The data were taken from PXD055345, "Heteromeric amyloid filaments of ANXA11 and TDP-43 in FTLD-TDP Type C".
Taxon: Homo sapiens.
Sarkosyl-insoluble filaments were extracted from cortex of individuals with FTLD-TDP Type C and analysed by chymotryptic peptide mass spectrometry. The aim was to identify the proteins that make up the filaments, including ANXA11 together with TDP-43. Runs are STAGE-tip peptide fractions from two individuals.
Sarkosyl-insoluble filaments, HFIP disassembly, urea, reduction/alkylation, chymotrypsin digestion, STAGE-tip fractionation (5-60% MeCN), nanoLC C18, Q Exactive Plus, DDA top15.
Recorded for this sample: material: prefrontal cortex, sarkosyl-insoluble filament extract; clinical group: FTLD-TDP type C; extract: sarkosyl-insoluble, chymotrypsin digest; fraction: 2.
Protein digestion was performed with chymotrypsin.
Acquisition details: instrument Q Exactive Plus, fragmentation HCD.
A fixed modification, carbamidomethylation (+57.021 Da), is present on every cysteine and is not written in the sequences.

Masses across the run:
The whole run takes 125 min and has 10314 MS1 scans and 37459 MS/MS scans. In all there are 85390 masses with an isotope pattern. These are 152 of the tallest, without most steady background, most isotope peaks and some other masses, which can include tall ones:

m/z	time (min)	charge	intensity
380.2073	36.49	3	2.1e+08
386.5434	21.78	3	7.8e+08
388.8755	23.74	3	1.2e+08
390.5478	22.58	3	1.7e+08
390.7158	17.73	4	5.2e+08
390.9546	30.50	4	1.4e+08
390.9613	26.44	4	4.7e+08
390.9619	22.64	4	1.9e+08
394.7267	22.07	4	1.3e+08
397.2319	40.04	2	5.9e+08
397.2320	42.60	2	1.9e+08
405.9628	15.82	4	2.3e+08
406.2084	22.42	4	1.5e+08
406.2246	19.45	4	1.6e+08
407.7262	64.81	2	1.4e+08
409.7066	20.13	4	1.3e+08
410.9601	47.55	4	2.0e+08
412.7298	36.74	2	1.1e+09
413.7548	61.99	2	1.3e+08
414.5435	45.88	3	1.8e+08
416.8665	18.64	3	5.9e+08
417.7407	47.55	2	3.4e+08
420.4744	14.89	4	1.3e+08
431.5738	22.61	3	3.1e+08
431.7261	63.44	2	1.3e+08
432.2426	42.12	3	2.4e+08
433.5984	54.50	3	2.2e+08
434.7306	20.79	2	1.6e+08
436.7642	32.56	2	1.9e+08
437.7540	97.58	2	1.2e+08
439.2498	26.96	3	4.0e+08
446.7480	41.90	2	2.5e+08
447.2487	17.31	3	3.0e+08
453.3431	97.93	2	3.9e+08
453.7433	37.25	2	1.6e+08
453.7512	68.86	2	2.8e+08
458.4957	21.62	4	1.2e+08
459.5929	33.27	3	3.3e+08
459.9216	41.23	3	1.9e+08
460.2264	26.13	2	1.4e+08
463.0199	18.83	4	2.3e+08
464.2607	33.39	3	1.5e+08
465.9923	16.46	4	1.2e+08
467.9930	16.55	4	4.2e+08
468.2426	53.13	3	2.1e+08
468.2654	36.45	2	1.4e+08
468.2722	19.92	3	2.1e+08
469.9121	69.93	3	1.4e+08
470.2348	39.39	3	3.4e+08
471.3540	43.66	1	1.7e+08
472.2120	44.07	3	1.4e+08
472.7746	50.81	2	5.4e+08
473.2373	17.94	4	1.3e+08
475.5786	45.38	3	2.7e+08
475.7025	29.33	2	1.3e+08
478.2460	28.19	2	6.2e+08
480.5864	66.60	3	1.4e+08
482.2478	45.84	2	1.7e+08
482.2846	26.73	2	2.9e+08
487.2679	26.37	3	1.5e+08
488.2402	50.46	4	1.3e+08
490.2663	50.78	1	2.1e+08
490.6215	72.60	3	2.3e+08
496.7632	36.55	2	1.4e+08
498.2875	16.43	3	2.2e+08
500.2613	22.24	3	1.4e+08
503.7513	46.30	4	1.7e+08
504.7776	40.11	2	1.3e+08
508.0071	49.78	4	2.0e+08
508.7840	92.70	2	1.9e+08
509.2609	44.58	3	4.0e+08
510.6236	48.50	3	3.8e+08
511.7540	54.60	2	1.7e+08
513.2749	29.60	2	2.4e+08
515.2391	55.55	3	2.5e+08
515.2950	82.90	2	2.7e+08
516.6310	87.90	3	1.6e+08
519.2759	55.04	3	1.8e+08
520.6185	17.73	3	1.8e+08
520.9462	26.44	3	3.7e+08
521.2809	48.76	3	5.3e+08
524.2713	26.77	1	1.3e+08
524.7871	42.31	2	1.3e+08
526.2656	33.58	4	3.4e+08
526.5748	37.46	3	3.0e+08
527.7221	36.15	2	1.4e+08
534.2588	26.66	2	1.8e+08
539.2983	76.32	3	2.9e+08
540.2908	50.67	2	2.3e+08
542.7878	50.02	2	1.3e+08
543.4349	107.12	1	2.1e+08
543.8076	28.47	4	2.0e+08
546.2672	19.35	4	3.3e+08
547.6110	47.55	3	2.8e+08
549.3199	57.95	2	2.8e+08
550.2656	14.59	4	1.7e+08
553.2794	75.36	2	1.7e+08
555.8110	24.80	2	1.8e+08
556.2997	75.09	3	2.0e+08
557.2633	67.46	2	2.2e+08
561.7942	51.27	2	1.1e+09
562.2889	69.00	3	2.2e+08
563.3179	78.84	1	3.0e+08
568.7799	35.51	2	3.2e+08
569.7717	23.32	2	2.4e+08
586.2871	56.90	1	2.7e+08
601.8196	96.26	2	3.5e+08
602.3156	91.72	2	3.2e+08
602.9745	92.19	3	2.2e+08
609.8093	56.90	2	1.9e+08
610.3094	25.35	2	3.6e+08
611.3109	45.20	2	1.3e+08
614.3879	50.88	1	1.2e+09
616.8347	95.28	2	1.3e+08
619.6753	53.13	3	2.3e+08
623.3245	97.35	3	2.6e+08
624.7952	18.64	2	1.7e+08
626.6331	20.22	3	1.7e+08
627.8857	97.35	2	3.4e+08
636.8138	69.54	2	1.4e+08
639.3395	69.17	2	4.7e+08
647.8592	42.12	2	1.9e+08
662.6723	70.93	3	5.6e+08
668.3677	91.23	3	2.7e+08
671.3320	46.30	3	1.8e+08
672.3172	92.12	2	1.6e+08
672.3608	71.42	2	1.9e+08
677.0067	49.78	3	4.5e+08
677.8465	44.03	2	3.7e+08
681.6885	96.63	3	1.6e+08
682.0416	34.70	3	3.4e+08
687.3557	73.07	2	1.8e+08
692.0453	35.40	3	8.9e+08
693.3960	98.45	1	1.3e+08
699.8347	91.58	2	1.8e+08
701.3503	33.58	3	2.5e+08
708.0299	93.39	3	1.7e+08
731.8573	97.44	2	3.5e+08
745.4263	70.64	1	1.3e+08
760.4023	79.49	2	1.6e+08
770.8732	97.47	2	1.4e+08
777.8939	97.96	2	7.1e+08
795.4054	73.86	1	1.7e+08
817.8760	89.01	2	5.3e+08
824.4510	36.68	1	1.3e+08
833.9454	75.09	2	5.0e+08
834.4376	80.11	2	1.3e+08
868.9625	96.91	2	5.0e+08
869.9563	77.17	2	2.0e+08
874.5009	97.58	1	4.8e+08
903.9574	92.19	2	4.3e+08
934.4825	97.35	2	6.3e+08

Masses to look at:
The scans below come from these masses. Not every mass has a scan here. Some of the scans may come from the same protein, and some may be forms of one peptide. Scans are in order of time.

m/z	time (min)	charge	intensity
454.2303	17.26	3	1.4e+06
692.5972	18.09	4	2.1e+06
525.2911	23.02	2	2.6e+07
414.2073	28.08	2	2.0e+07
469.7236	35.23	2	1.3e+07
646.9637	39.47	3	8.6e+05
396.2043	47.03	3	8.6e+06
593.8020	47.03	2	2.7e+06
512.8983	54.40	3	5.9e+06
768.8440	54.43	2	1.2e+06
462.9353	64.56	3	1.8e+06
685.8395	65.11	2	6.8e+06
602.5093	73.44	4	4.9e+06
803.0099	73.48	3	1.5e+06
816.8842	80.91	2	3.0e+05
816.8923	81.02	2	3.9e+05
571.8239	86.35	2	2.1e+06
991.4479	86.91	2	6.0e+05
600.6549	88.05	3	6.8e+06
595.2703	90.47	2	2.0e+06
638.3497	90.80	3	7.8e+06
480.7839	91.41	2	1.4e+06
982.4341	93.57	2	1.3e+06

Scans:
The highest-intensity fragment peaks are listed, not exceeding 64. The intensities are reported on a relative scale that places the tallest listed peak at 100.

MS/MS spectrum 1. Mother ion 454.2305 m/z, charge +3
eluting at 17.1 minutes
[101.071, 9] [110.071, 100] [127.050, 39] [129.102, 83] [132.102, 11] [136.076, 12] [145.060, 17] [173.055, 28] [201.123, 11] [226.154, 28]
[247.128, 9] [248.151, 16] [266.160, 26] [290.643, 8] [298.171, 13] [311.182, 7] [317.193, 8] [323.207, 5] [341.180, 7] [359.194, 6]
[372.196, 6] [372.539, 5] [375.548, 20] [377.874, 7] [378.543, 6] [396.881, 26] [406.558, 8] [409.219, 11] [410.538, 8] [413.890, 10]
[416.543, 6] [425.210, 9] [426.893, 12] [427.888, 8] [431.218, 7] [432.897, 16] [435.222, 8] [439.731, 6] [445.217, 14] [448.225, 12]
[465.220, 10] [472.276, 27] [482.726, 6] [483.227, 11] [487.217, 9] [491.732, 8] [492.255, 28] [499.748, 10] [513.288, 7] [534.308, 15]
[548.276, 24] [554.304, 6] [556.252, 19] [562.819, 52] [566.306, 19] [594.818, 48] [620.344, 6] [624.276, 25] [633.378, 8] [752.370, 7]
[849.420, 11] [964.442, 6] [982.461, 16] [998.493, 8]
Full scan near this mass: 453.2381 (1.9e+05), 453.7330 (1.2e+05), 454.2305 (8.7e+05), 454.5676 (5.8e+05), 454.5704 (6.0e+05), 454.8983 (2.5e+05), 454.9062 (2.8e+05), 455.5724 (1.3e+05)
Call: GDGPRPPKM[+15.9949]ARY (almost certain)
Source protein: ATP-dependent RNA helicase A (DHX9, Q08211)
Identified fragments: [(136.076, "imm. Y"), (145.060, "a2"), (173.055, "b2"), (290.643, "b6(2+)"), (311.182, "int(GPR)"), (323.207, "int(PPK)"), (377.874, "y9(3+)"), (396.881, "y10(3+)"), (409.219, "y3"), (431.218, "y7-NH3(2+)"), (432.897, "p-CH4SO(3+)"), (435.222, "y11(3+)"), (439.731, "y7(2+)"), (448.225, "p-H2O(3+)"), (465.220, "b5-H2O"), (483.227, "b5"), (492.255, "y4-CH4SO"), (534.308, "y9-CH4SO(2+)"), (556.252, "y4"), (562.819, "y10-CH4SO(2+)"), (566.306, "y9(2+)"), (594.818, "y10(2+)")]

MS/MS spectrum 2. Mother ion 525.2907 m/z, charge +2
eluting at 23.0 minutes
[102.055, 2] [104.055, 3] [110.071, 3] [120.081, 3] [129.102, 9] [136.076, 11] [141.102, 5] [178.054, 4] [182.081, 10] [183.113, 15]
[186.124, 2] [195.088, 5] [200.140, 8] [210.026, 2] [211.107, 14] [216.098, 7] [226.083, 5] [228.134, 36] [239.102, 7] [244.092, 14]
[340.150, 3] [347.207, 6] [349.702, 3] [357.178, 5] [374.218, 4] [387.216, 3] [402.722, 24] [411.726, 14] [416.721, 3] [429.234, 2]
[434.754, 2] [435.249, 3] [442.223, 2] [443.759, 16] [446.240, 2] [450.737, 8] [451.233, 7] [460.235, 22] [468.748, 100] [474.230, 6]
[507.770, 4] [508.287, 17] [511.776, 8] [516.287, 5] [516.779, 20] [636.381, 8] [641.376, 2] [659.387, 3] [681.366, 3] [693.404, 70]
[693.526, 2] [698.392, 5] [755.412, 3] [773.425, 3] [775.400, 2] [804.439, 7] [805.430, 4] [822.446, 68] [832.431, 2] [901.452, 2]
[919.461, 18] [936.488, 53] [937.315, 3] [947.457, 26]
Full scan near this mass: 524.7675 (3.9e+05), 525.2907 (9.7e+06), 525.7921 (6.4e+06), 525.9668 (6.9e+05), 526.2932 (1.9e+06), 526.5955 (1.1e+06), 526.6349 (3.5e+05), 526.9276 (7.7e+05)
Call: INEGKRLGY (almost certain)
Source protein: ATP-dependent RNA helicase A (DHX9, Q08211)
Identified fragments: [(102.055, "imm. E"), (136.076, "imm. Y"), (182.081, "y1"), (186.124, "int(GK)"), (200.140, "a2"), (211.107, "b2-NH3"), (216.098, "int(NE-CO)"), (226.083, "int(NE-H2O)"), (228.134, "b2"), (239.102, "y2"), (244.092, "int(NE)"), (340.150, "b3-NH3"), (347.207, "y6(2+)"), (349.702, "b6(2+)"), (357.178, "b3"), (402.722, "y7-H2O(2+)"), (411.726, "y7(2+)"), (434.754, "b8(2+)"), (460.235, "y8-NH3(2+)"), (468.748, "y8(2+)"), (508.287, "y4"), (516.287, "p-H2O(2+)"), (516.779, "p-NH3(2+)"), (636.381, "y5"), (681.366, "b6-NH3"), (693.404, "y6"), (698.392, "b6"), (804.439, "y7-H2O"), (822.446, "y7"), (919.461, "y8-NH3"), (936.488, "y8")]

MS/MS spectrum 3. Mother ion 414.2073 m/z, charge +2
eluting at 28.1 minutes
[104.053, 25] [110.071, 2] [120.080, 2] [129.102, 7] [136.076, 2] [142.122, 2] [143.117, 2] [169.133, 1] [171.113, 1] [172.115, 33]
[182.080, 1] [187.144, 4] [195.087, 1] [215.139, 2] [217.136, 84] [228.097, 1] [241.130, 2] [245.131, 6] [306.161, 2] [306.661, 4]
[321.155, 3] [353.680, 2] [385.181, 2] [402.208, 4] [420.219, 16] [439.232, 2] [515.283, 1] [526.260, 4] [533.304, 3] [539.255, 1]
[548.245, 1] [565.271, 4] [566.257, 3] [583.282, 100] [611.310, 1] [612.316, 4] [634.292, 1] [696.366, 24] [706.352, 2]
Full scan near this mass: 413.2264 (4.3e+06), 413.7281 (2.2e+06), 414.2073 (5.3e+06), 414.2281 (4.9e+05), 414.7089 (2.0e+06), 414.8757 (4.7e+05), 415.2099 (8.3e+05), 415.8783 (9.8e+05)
Call: MIGSTRY (almost certain)
Source protein: ATP-dependent RNA helicase A (DHX9, Q08211)
Identified fragments: [(104.053, "imm. M"), (136.076, "imm. Y"), (143.117, "int(IG-CO)"), (171.113, "int(IG)"), (182.080, "y1"), (217.136, "a2"), (245.131, "b2"), (321.155, "y2-NH3"), (402.208, "int(GSTR)"), (439.232, "y3"), (526.260, "y4"), (565.271, "y5-H2O"), (566.257, "y5-NH3"), (583.282, "y5"), (696.366, "y6")]

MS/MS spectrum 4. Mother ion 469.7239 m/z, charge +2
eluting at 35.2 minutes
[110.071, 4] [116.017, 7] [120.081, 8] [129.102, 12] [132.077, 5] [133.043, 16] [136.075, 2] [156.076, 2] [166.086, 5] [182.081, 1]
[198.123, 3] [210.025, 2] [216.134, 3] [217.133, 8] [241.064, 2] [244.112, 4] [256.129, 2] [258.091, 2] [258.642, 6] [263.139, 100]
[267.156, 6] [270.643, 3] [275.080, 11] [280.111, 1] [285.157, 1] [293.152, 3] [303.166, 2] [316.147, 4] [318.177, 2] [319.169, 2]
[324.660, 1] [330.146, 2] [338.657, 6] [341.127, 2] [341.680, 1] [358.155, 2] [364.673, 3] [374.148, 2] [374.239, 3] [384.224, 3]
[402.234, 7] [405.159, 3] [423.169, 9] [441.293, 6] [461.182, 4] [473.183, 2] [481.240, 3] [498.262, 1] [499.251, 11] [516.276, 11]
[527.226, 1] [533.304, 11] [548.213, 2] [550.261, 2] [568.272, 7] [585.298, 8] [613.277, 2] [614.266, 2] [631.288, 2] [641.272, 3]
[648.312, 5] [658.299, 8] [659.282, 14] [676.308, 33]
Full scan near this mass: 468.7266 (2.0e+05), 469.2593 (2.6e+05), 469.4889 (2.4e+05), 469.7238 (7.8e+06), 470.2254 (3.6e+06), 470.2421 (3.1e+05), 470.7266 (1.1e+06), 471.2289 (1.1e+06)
Call: KSSVNCPF (almost certain)
Source protein: ATP-dependent RNA helicase A (DHX9, Q08211)
Identified fragments: [(120.081, "imm. F"), (133.043, "imm. C(cam)"), (166.086, "y1"), (198.123, "b2-H2O"), (216.134, "b2"), (258.091, "int(CP)"), (258.642, "b5(2+)"), (263.139, "y2"), (275.080, "int(NC)"), (285.157, "b3-H2O"), (303.166, "b3"), (330.146, "b6-NH3(2+)"), (338.657, "b6(2+)"), (374.148, "int(VNC)"), (374.239, "a4"), (384.224, "b4-H2O"), (402.234, "b4"), (405.159, "y3-H2O"), (423.169, "y3"), (461.182, "int(SVNC)"), (498.262, "b5-H2O"), (499.251, "b5-NH3"), (516.276, "b5"), (648.312, "a6"), (658.299, "b6-H2O"), (659.282, "b6-NH3"), (676.308, "b6")]

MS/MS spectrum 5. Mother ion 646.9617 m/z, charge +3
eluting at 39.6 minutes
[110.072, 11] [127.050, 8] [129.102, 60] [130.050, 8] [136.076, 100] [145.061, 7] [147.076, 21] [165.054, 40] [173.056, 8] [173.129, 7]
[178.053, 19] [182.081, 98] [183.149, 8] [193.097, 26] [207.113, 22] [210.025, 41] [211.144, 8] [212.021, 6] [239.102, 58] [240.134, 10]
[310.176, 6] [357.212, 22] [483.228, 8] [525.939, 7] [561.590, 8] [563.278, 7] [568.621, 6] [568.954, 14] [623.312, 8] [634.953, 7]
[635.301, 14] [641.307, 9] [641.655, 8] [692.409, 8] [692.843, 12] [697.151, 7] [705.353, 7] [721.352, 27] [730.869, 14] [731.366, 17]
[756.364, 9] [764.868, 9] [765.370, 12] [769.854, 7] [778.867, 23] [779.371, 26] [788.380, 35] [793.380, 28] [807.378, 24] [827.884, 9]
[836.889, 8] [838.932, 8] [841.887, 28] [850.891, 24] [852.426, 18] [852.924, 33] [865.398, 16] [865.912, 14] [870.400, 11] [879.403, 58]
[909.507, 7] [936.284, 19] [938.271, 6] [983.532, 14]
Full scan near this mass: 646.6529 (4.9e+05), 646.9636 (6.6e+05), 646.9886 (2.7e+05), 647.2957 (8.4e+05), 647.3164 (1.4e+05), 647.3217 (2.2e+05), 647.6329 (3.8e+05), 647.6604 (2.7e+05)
Call: GDGPRPPKMARYDN[+0.9840]GSGY (highly likely)
Source protein: ATP-dependent RNA helicase A (DHX9, Q08211)
Identified fragments: [(136.076, "imm. Y"), (145.061, "a2"), (173.056, "b2"), (182.081, "y1"), (239.102, "y2"), (483.228, "b5"), (721.352, "b13(2+)"), (769.854, "b14-H2O(2+)"), (778.867, "b14(2+)"), (779.371, "b14(2+) iso1"), (807.378, "b15(2+)"), (841.887, "b16-H2O(2+)"), (850.891, "b16(2+)"), (870.400, "b17-H2O(2+)"), (879.403, "b17(2+)")]

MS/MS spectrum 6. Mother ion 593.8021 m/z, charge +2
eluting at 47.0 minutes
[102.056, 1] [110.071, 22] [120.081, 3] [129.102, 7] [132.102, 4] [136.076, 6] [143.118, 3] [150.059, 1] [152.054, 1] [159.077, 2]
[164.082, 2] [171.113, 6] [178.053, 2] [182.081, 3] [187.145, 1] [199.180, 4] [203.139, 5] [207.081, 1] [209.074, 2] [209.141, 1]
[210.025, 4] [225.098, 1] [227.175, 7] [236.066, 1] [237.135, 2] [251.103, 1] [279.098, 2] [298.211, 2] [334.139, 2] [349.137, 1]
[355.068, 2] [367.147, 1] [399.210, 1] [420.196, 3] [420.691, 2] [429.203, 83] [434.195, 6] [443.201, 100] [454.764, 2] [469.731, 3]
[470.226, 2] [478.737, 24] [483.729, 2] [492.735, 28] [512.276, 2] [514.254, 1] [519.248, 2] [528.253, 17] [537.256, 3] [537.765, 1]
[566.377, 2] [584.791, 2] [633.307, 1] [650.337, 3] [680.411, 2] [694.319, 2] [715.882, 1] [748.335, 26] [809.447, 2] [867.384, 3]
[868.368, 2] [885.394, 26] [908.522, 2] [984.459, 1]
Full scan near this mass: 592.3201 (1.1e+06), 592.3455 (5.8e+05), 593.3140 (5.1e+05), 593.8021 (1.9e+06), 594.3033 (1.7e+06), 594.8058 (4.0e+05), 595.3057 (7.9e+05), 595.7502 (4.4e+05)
Call: AGNRFSDHVAL (almost certain)
Source protein: ATP-dependent RNA helicase A (DHX9, Q08211)
Identified fragments: [(110.071, "imm. H"), (120.081, "imm. F"), (132.102, "y1"), (143.118, "int(VA-CO)"), (171.113, "int(VA)"), (203.139, "y2"), (209.141, "int(HV-CO)"), (225.098, "b3-H2O"), (237.135, "int(HV)"), (399.210, "b4"), (434.195, "b8-H2O(2+)"), (443.201, "b8(2+)"), (483.729, "b9-H2O(2+)"), (492.735, "b9(2+)"), (519.248, "b10-H2O(2+)"), (528.253, "b10(2+)"), (584.791, "p-H2O(2+)"), (633.307, "b6"), (748.335, "b7"), (867.384, "b8-H2O"), (868.368, "b8-NH3"), (885.394, "b8"), (984.459, "b9")]

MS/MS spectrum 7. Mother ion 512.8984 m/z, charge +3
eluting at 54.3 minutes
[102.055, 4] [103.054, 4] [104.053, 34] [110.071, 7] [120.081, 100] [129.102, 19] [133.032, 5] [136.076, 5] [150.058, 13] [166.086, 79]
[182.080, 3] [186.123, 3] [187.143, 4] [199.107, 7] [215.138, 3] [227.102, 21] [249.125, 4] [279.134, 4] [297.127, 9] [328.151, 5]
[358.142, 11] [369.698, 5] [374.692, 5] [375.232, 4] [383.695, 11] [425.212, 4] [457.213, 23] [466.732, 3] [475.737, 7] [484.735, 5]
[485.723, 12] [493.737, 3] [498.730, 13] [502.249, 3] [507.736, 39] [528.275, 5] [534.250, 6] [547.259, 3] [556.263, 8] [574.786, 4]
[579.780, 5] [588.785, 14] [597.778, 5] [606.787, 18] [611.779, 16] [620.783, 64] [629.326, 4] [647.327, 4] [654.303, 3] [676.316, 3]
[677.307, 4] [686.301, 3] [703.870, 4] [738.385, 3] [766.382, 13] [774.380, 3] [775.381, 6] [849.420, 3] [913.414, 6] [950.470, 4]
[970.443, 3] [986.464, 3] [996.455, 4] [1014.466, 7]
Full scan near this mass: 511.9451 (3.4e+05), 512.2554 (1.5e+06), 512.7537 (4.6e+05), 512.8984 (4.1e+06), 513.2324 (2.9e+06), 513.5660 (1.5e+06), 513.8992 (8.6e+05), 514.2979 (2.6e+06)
Call: ERLETHM[+15.9949]TPEMF (almost certain)
Source protein: ATP-dependent RNA helicase A (DHX9, Q08211)
Identified fragments: [(102.055, "a1"), (104.053, "imm. M"), (110.071, "imm. H"), (120.081, "imm. F"), (166.086, "y1"), (199.107, "int(TP)"), (227.102, "int(PE)"), (297.127, "y2"), (328.151, "int(TPE)"), (358.142, "int(PEM)"), (374.692, "b6-H2O(2+)"), (383.695, "b6(2+)"), (457.213, "b7(2+)"), (498.730, "b8-H2O(2+)"), (507.736, "b8(2+)"), (528.275, "b4"), (547.259, "b9-H2O(2+)"), (556.263, "b9(2+)"), (611.779, "b10-H2O(2+)"), (620.783, "b10(2+)"), (629.326, "b5"), (686.301, "b11(2+)"), (738.385, "a6"), (766.382, "b6"), (849.420, "b7-CH4SO"), (913.414, "b7"), (950.470, "b8-CH4SO"), (986.464, "a8"), (996.455, "b8-H2O"), (1014.466, "b8")]

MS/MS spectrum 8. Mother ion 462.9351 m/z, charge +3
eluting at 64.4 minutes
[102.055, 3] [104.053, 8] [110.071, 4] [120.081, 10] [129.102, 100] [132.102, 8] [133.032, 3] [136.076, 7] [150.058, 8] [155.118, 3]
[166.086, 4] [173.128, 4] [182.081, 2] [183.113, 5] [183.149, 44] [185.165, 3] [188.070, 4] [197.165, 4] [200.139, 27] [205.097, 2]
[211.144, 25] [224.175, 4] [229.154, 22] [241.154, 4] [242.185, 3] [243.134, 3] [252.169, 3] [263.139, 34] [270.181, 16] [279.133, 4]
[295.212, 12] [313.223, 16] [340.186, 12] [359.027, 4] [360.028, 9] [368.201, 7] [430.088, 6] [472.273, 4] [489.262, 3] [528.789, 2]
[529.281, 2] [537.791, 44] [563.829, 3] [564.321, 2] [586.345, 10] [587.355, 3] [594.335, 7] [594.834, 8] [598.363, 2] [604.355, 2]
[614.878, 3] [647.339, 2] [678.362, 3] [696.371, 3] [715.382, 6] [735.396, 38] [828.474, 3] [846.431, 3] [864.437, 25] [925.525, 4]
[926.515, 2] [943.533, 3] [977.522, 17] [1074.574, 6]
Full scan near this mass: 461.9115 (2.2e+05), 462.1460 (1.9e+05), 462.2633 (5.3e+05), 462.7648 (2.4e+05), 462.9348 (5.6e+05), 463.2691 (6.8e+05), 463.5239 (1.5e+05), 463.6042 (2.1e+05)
Call: AKLPIEPRFGKM (almost certain)
Source protein: ATP-dependent RNA helicase A (DHX9, Q08211)
Identified fragments: [(102.055, "imm. E"), (104.053, "imm. M"), (120.081, "imm. F"), (150.058, "y1"), (183.113, "b2-NH3"), (200.139, "b2"), (295.212, "b3-H2O"), (313.223, "b3"), (340.186, "int(PIE)"), (368.201, "y6(2+)"), (489.262, "y8(2+)"), (528.789, "y9-H2O(2+)"), (529.281, "y9-NH3(2+)"), (537.791, "y9(2+)"), (586.345, "int(PRFGK)"), (594.335, "y10(2+)"), (594.834, "y10(2+) iso1"), (735.396, "y6"), (846.431, "y7-H2O"), (864.437, "y7"), (977.522, "y8"), (1074.574, "y9")]

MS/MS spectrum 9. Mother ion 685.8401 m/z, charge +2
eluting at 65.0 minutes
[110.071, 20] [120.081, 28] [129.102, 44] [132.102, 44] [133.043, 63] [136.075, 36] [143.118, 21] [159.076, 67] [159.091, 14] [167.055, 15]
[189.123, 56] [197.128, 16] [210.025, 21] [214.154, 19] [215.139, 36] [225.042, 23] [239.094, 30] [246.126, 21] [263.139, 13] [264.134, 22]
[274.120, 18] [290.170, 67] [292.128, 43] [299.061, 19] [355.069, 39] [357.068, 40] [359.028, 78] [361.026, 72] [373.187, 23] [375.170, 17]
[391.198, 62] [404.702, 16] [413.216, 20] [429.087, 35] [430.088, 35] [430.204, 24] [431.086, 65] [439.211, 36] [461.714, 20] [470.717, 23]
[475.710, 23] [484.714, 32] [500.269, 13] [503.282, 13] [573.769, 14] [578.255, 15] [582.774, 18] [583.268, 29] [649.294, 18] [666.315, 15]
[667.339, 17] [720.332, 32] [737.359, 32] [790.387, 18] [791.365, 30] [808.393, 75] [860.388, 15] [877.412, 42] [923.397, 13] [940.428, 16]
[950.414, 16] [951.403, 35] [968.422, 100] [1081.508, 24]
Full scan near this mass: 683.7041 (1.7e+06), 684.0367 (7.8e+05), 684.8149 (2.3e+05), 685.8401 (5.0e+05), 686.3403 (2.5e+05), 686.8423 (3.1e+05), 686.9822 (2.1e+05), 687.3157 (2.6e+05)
Call: QISHEAAACITGL (almost certain)
Source protein: ATP-dependent RNA helicase A (DHX9, Q08211)
Identified fragments: [(110.071, "imm. H"), (132.102, "y1"), (133.043, "imm. C(cam)"), (189.123, "y2"), (214.154, "a2"), (290.170, "y3"), (375.170, "int(CIT)"), (404.702, "b8(2+)"), (475.710, "b9-H2O(2+)"), (484.714, "b9(2+)"), (578.255, "b5-NH3"), (582.774, "b11-H2O(2+)"), (583.268, "b11-NH3(2+)"), (649.294, "b6-NH3"), (666.315, "b6"), (720.332, "b7-NH3"), (737.359, "b7"), (790.387, "b8-H2O"), (791.365, "b8-NH3"), (808.393, "b8"), (940.428, "a9"), (950.414, "b9-H2O"), (951.403, "b9-NH3"), (968.422, "b9"), (1081.508, "b10")]

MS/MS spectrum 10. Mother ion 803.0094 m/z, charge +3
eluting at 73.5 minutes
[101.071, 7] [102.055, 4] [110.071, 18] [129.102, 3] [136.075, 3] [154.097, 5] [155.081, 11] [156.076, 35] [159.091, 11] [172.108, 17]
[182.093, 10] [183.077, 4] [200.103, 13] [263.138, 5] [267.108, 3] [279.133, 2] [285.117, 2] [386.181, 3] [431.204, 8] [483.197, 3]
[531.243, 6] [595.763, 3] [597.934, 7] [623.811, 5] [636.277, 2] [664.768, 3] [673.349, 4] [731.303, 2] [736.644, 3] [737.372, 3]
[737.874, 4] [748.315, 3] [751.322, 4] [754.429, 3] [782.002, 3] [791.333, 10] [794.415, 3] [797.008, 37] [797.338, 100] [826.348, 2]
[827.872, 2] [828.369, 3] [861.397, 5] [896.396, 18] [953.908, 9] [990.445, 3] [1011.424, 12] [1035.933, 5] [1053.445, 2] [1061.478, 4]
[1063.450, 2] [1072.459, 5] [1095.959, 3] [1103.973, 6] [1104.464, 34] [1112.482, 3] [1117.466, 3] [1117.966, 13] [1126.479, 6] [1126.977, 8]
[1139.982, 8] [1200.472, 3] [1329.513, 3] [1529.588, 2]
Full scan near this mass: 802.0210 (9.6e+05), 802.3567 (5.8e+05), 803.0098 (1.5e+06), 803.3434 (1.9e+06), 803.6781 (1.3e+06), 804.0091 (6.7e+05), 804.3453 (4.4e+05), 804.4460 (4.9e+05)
Call: QAWDDARMGGEEAEIRFCEH (almost certain)
Source protein: ATP-dependent RNA helicase A (DHX9, Q08211)
Identified fragments: [(101.071, "a1"), (102.055, "imm. E"), (110.071, "imm. H"), (156.076, "y1"), (159.091, "imm. W"), (172.108, "a2"), (182.093, "b2-H2O"), (183.077, "b2-NH3"), (200.103, "b2"), (267.108, "y2-H2O"), (285.117, "y2"), (386.181, "b3"), (431.204, "y6(2+)"), (483.197, "b4-H2O"), (531.243, "y8(2+)"), (595.763, "y9(2+)"), (664.768, "b12-H2O(2+)"), (736.644, "y18(3+)"), (748.315, "y5"), (797.008, "p-H2O(3+)"), (797.338, "p-NH3(3+)"), (826.348, "b7-NH3"), (861.397, "y6"), (896.396, "y15(2+)"), (953.908, "y16(2+)"), (990.445, "y7"), (1011.424, "y17(2+)"), (1053.445, "b18-NH3(2+)"), (1061.478, "y8"), (1095.959, "y18-NH3(2+)"), (1104.464, "y18(2+)"), (1117.466, "b19-H2O(2+)"), (1117.966, "b19-NH3(2+)"), (1126.479, "b19(2+)"), (1126.977, "b19(2+) iso1"), (1139.982, "y19(2+)"), (1200.472, "b11-NH3"), (1329.513, "b12-NH3"), (1529.588, "b14-NH3")]

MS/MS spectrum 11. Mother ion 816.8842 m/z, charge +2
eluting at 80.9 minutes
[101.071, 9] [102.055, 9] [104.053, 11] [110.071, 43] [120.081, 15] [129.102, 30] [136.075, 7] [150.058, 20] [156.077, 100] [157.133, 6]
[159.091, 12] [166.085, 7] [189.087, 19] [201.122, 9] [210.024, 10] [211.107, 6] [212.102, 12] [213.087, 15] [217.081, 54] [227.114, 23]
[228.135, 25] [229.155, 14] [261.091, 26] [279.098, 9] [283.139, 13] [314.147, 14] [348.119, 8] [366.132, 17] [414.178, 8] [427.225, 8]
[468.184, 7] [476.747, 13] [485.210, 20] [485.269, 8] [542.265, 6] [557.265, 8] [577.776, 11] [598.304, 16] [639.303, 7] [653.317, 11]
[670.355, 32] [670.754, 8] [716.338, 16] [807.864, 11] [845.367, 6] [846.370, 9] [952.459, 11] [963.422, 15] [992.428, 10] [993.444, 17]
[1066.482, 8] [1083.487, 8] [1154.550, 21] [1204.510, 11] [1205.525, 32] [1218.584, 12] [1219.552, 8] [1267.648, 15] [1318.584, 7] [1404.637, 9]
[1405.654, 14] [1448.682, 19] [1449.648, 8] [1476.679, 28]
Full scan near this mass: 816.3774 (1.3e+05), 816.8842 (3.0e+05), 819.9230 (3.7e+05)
Call: ANKQDLPNAMAISEM (highly likely)
Source protein: ADP-ribosylation factor 4 (ARF4, P18085)
Identified fragments: [(101.071, "imm. Q"), (102.055, "imm. E"), (104.053, "imm. M"), (150.058, "y1"), (261.091, "y2-H2O"), (279.098, "y2"), (283.139, "int(PNA)"), (348.119, "y3-H2O"), (366.132, "y3"), (414.178, "int(PNAM)"), (476.747, "b9(2+)"), (485.269, "int(KQDL)"), (542.265, "b10(2+)"), (557.265, "b5"), (577.776, "b11(2+)"), (598.304, "int(PNAMAI)"), (653.317, "b6-NH3"), (670.355, "b6"), (963.422, "y9"), (1066.482, "b10-NH3"), (1154.550, "b11"), (1267.648, "b12")]

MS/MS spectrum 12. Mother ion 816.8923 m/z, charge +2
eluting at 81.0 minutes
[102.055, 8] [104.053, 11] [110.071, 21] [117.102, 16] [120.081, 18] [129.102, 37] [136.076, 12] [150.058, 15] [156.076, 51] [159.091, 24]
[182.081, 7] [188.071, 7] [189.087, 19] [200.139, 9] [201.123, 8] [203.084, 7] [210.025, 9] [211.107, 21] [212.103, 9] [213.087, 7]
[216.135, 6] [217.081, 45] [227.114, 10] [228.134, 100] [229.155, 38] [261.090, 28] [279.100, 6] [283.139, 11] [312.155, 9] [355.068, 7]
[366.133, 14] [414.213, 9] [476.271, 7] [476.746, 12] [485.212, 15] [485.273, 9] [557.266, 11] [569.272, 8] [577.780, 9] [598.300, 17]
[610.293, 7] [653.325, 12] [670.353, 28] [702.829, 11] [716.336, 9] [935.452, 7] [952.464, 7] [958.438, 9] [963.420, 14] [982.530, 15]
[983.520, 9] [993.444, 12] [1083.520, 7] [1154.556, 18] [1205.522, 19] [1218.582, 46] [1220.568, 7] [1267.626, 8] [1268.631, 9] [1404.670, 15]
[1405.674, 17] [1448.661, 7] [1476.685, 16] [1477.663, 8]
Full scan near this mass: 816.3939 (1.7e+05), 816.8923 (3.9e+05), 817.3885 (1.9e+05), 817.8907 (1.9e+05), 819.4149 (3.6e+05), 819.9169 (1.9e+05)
Same precursor as scan 11 and at about the same time. Shared peaks include that scan's b9(2+), b11, b11(2+), b12, y1, y2, y3 and y9.
Call: ANKQDLPNAMAISEM (almost certain)
Source protein: ADP-ribosylation factor 4 (ARF4, P18085)
Identified fragments: [(102.055, "imm. E"), (104.053, "imm. M"), (150.058, "y1"), (261.090, "y2-H2O"), (279.100, "y2"), (283.139, "int(PNA)"), (366.133, "y3"), (476.746, "b9(2+)"), (485.212, "int(PNAMA)"), (485.273, "int(KQDL)"), (557.266, "b5"), (569.272, "b11-NH3(2+)"), (577.780, "b11(2+)"), (598.300, "int(PNAMAI)"), (653.325, "b6-NH3"), (670.353, "b6"), (935.452, "b9-NH3"), (963.420, "y9"), (1083.520, "b10"), (1154.556, "b11"), (1267.626, "b12"), (1268.631, "b12 iso1")]

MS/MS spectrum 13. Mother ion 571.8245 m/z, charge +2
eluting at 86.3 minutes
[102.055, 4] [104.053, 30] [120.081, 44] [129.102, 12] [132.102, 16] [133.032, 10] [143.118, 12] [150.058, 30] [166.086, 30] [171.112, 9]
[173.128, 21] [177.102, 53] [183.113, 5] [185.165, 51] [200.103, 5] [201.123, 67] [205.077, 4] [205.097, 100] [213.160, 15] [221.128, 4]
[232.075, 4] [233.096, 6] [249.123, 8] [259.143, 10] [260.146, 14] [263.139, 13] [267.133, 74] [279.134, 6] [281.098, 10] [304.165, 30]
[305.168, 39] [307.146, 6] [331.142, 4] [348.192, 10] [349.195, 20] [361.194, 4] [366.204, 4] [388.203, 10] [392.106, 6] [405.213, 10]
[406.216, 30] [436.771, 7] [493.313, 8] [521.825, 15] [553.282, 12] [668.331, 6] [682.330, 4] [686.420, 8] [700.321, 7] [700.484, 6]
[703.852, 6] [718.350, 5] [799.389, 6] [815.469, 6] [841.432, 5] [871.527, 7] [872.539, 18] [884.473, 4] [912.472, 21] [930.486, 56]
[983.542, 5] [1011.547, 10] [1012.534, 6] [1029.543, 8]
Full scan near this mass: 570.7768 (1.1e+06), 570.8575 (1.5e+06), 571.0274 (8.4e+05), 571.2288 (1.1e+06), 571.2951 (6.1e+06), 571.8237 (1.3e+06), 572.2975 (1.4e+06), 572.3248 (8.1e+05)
Call: LVDELRDAVL (almost certain)
Source protein: ADP-ribosylation factor 4 (ARF4, P18085)
Identified fragments: [(102.055, "imm. E"), (132.102, "y1"), (185.165, "a2"), (213.160, "b2"), (686.420, "y6"), (815.469, "y7"), (841.432, "b7"), (912.472, "b8"), (930.486, "y8"), (1011.547, "b9"), (1012.534, "y9-NH3"), (1029.543, "y9")]

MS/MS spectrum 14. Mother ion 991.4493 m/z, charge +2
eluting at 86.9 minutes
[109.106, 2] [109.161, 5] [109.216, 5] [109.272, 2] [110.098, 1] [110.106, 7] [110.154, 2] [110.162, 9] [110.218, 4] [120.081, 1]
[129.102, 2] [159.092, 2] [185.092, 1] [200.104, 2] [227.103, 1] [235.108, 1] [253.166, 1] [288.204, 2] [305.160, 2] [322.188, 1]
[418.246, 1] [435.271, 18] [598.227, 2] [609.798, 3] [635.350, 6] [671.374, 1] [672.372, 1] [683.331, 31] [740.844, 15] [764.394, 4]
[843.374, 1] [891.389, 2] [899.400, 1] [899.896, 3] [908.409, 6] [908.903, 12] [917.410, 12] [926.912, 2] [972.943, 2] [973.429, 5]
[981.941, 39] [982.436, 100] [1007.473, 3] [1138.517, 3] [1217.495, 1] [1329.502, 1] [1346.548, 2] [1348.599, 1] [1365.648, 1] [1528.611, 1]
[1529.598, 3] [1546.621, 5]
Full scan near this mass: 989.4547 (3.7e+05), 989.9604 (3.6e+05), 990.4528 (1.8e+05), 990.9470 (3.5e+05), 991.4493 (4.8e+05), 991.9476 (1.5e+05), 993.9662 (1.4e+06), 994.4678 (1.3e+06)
Call: QAWDDARMGGEEAEIRF at M+1 (almost certain)
Source protein: ATP-dependent RNA helicase A (DHX9, Q08211)
Identified fragments: [(120.081, "imm. F"), (159.092, "imm. W"), (200.104, "b2"), (305.160, "y2-NH3"), (322.188, "y2"), (418.246, "y3-NH3"), (435.271, "y3"), (598.227, "b5-H2O"), (635.350, "y5"), (683.331, "y12(2+)"), (740.844, "y13(2+)"), (764.394, "y6"), (843.374, "b7"), (891.389, "y15(2+)"), (899.400, "b16-H2O(2+)"), (899.896, "b16-NH3(2+)"), (908.409, "b16(2+)"), (908.903, "b16(2+) iso1"), (926.912, "y16(2+)"), (981.941, "p-H2O(2+)"), (982.436, "p-NH3(2+)"), (1007.473, "y9"), (1138.517, "y10"), (1217.495, "b11"), (1329.502, "b12-NH3"), (1346.548, "b12"), (1365.648, "y12"), (1528.611, "b14-H2O"), (1529.598, "b14-NH3"), (1546.621, "b14")]

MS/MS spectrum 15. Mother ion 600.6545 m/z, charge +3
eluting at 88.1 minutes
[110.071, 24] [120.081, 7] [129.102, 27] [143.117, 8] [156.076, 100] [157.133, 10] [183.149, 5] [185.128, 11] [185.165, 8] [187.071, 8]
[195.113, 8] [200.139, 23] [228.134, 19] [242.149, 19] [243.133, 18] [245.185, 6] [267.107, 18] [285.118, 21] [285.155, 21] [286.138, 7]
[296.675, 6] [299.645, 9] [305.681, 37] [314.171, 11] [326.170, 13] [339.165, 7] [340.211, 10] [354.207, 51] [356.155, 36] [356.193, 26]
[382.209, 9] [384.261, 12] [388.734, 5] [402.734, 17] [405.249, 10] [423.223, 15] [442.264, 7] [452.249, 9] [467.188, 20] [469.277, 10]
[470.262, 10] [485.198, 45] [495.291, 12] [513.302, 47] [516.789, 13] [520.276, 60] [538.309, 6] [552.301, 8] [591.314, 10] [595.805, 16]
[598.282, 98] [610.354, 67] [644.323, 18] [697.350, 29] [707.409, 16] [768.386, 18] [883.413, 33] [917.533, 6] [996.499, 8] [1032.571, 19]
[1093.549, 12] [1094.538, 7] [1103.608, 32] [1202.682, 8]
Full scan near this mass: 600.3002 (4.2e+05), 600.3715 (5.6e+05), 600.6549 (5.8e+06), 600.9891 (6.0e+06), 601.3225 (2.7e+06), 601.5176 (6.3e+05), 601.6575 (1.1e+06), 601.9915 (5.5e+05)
Call: AKAIEPPPLDAVIEAEH (almost certain)
Source protein: ATP-dependent RNA helicase A (DHX9, Q08211)
Identified fragments: [(110.071, "imm. H"), (156.076, "y1"), (157.133, "int(AI-CO)"), (185.128, "int(AI)"), (187.071, "int(DA)"), (195.113, "int(PP)"), (200.139, "b2"), (243.133, "int(IE)"), (267.107, "y2-H2O"), (285.118, "y2"), (286.138, "int(DAV)"), (296.675, "b6-H2O(2+)"), (299.645, "y5(2+)"), (305.681, "b6(2+)"), (314.171, "int(AIE)"), (326.170, "int(PLD)"), (354.207, "b7(2+)"), (356.155, "y3"), (384.261, "b4"), (402.734, "b8(2+)"), (405.249, "int(PPPL)"), (423.223, "int(PPLD)"), (442.264, "int(KAIE)"), (467.188, "y4-H2O"), (485.198, "y4"), (495.291, "b5-H2O"), (513.302, "b5"), (516.789, "b10(2+)"), (520.276, "int(PPPLD)"), (591.314, "int(PPPLDA)"), (595.805, "y11(2+)"), (598.282, "y5"), (610.354, "b6"), (697.350, "y6"), (707.409, "b7"), (768.386, "y7"), (883.413, "y8"), (996.499, "y9"), (1032.571, "b10"), (1093.549, "y10"), (1103.608, "b11"), (1202.682, "b12")]

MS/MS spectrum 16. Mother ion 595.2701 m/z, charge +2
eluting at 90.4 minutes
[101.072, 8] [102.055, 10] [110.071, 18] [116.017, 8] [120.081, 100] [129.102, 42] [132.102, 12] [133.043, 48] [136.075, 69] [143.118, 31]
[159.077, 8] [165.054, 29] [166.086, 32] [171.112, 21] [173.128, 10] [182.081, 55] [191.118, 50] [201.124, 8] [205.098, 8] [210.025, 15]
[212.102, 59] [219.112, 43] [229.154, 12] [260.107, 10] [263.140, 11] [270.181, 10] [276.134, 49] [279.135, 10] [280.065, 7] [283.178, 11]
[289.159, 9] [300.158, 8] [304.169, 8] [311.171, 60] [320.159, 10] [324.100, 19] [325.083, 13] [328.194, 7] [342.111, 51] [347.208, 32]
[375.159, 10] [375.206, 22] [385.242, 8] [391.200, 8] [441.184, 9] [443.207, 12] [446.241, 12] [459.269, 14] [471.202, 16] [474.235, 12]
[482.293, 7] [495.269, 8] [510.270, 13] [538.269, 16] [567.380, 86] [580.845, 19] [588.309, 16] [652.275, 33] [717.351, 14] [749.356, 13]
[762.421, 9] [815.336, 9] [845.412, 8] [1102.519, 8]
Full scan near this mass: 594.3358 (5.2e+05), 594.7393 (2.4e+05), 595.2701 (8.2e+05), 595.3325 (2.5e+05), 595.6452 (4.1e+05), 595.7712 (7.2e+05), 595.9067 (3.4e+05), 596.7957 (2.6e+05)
Call: AFGVYPNVCY (almost certain)
Source protein: ATP-dependent RNA helicase A (DHX9, Q08211)
Identified fragments: [(120.081, "imm. F"), (133.043, "imm. C(cam)"), (136.075, "imm. Y"), (182.081, "y1"), (191.118, "a2"), (219.112, "b2"), (276.134, "b3"), (311.171, "int(PNV)"), (320.159, "int(GVY)"), (324.100, "y2-H2O"), (342.111, "y2"), (347.208, "a4"), (375.206, "b4"), (441.184, "y3"), (471.202, "int(PNVC)"), (474.235, "int(VYPN)"), (510.270, "a5"), (538.269, "b5"), (652.275, "y5"), (749.356, "b7"), (815.336, "y6")]

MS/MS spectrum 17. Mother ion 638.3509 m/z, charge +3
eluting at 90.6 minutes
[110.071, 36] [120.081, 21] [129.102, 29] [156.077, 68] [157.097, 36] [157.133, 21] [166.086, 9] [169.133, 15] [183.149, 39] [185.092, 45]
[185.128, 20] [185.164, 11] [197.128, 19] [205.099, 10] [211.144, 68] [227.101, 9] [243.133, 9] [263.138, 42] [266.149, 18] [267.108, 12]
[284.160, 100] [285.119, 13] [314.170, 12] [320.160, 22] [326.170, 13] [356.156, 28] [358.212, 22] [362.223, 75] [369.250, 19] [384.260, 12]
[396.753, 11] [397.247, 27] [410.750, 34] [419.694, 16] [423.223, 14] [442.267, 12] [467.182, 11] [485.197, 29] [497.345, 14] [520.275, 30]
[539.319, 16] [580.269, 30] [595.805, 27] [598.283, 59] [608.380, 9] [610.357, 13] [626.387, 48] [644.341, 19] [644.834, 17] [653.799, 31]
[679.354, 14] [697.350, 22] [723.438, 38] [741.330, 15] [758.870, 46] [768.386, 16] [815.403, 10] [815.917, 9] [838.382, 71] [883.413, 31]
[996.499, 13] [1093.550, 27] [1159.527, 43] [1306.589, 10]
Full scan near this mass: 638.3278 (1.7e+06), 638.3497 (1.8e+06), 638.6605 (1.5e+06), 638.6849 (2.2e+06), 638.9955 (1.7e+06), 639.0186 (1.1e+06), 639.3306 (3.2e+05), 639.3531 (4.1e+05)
Against scan 15, the neutral mass is about 113.09 Da heavier. The peaks in common include that scan's y4, y5, y6, y7, y8, y9, y10 and y11(2+). Moved by the same mass, divided by the ion's charge: scan 15's b4 to 497.345 (b5 here), b5 to 626.387 (b6 here), b6 to 723.438 (b7 here), b6(2+) to 362.223 (b7(2+) here), b7(2+) to 410.750 (b8(2+) here).
Call: LAKAIEPPPLDAVIEAEH (almost certain)
Source protein: ATP-dependent RNA helicase A (DHX9, Q08211)
Identified fragments: [(110.071, "imm. H"), (156.077, "y1"), (157.133, "a2"), (183.149, "int(PL-CO)"), (185.128, "b2"), (211.144, "int(PL)"), (227.101, "int(EP)"), (243.133, "int(IE)"), (267.108, "y2-H2O"), (285.119, "y2"), (314.170, "int(AIE)"), (326.170, "int(PLD)"), (356.156, "y3"), (362.223, "b7(2+)"), (384.260, "b4"), (410.750, "b8(2+)"), (423.223, "int(PPLD)"), (442.267, "int(KAIE)"), (485.197, "y4"), (497.345, "b5"), (520.275, "int(PPPLD)"), (580.269, "y5-H2O"), (595.805, "y11(2+)"), (598.283, "y5"), (608.380, "b6-H2O"), (626.387, "b6"), (697.350, "y6"), (723.438, "b7"), (768.386, "y7"), (883.413, "y8"), (996.499, "y9"), (1093.550, "y10")]

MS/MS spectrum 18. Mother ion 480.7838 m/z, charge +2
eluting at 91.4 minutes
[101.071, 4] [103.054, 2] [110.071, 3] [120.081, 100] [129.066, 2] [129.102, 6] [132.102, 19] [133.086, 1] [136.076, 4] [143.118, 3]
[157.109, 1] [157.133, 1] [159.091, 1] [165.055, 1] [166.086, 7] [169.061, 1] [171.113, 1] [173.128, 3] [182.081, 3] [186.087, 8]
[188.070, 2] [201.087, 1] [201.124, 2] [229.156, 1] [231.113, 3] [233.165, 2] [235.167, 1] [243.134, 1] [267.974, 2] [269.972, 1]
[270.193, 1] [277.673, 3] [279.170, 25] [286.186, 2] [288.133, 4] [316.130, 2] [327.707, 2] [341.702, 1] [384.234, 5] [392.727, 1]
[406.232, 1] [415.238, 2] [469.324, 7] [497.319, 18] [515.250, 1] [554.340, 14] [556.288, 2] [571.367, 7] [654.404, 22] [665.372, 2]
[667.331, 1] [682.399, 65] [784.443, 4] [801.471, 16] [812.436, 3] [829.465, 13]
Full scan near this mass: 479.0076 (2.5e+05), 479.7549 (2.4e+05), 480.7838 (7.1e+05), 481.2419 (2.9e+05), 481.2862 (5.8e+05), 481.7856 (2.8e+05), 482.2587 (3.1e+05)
Call: RLGGIGQFL (almost certain)
Source protein: ATP-dependent RNA helicase A (DHX9, Q08211)
Identified fragments: [(101.071, "imm. Q"), (120.081, "imm. F"), (132.102, "y1"), (143.118, "int(LG-CO)"), (171.113, "int(LG)"), (186.087, "int(GQ)"), (270.193, "b2"), (277.673, "b6(2+)"), (279.170, "y2"), (341.702, "b7(2+)"), (384.234, "b4"), (406.232, "b8-H2O(2+)"), (415.238, "b8(2+)"), (469.324, "a5"), (497.319, "b5"), (554.340, "b6"), (654.404, "a7"), (665.372, "b7-NH3"), (682.399, "b7"), (801.471, "a8"), (812.436, "b8-NH3"), (829.465, "b8")]

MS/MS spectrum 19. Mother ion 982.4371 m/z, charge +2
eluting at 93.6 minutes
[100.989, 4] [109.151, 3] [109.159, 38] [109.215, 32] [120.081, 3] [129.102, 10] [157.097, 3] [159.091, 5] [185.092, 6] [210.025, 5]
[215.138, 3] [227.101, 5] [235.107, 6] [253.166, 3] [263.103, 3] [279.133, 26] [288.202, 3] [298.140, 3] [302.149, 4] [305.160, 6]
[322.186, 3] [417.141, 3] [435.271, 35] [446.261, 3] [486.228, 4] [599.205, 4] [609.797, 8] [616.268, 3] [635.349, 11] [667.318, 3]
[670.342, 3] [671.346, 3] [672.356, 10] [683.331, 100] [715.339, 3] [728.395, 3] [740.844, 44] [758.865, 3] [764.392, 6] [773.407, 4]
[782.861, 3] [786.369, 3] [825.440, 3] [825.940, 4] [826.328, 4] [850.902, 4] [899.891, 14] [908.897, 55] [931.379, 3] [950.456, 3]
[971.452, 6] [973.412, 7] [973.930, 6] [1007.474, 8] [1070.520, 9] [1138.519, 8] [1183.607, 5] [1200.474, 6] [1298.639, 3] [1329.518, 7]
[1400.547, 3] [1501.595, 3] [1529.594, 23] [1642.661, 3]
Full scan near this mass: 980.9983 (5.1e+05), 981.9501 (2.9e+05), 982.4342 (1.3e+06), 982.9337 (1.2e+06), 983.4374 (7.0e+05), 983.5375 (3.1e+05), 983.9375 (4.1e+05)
Call: [-17.0265]-QAWDDARMGGEEAEIRF (almost certain)
Source protein: ATP-dependent RNA helicase A (DHX9, Q08211)
Identified fragments: [(120.081, "imm. F"), (159.091, "imm. W"), (305.160, "y2-NH3"), (322.186, "y2"), (417.141, "int(WDD)"), (435.271, "y3"), (599.205, "b5"), (635.349, "y5"), (683.331, "y12(2+)"), (740.844, "y13(2+)"), (764.392, "y6"), (899.891, "b16(2+)"), (950.456, "y8"), (1007.474, "y9"), (1138.519, "y10"), (1200.474, "b11"), (1329.518, "b12"), (1400.547, "b13"), (1501.595, "a14"), (1529.594, "b14")]

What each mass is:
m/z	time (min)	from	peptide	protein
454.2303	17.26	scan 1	GDGPRPPKM[+15.9949]ARY	DHX9
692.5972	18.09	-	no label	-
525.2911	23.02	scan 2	INEGKRLGY	DHX9
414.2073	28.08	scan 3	MIGSTRY	DHX9
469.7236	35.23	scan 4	KSSVNCPF	DHX9
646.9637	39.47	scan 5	GDGPRPPKMARYDN[+0.9840]GSGY	DHX9
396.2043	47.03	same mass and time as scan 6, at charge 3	AGNRFSDHVAL	DHX9
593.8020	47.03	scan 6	AGNRFSDHVAL	DHX9
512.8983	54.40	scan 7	ERLETHM[+15.9949]TPEMF	DHX9
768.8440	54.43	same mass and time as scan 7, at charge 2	ERLETHM[+15.9949]TPEMF	DHX9
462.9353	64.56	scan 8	AKLPIEPRFGKM	DHX9
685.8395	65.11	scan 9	QISHEAAACITGL	DHX9
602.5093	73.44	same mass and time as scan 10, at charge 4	QAWDDARMGGEEAEIRFCEH	DHX9
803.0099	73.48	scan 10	QAWDDARMGGEEAEIRFCEH	DHX9
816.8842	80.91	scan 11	ANKQDLPNAMAISEM	ARF4
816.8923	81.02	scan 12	ANKQDLPNAMAISEM	ARF4
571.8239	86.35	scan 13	LVDELRDAVL	ARF4
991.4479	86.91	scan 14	QAWDDARMGGEEAEIRF at M+1	DHX9
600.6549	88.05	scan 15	AKAIEPPPLDAVIEAEH	DHX9
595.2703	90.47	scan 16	AFGVYPNVCY	DHX9
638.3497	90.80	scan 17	LAKAIEPPPLDAVIEAEH	DHX9
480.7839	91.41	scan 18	RLGGIGQFL	DHX9
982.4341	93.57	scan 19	[-17.0265]-QAWDDARMGGEEAEIRF	DHX9

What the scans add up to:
- Scans 1, 2, 3, 4, 5, 6, 7, 8, 9, 10, 14, 15, 16, 17, 18 and 19: 15 peptides of ATP-dependent RNA helicase A (DHX9, Q08211). These scans cover residues 783-794, 809-834, 856-867, 894-902, 908-918, 923-942, 996-1005, 1024-1031, 1091-1103 and 1149-1173 of its 1270 residues.
- Scans 11, 12 and 13: 2 peptides of ADP-ribosylation factor 4 (ARF4, P18085). These scans cover residues 112-121 and 125-139 of its 180 residues.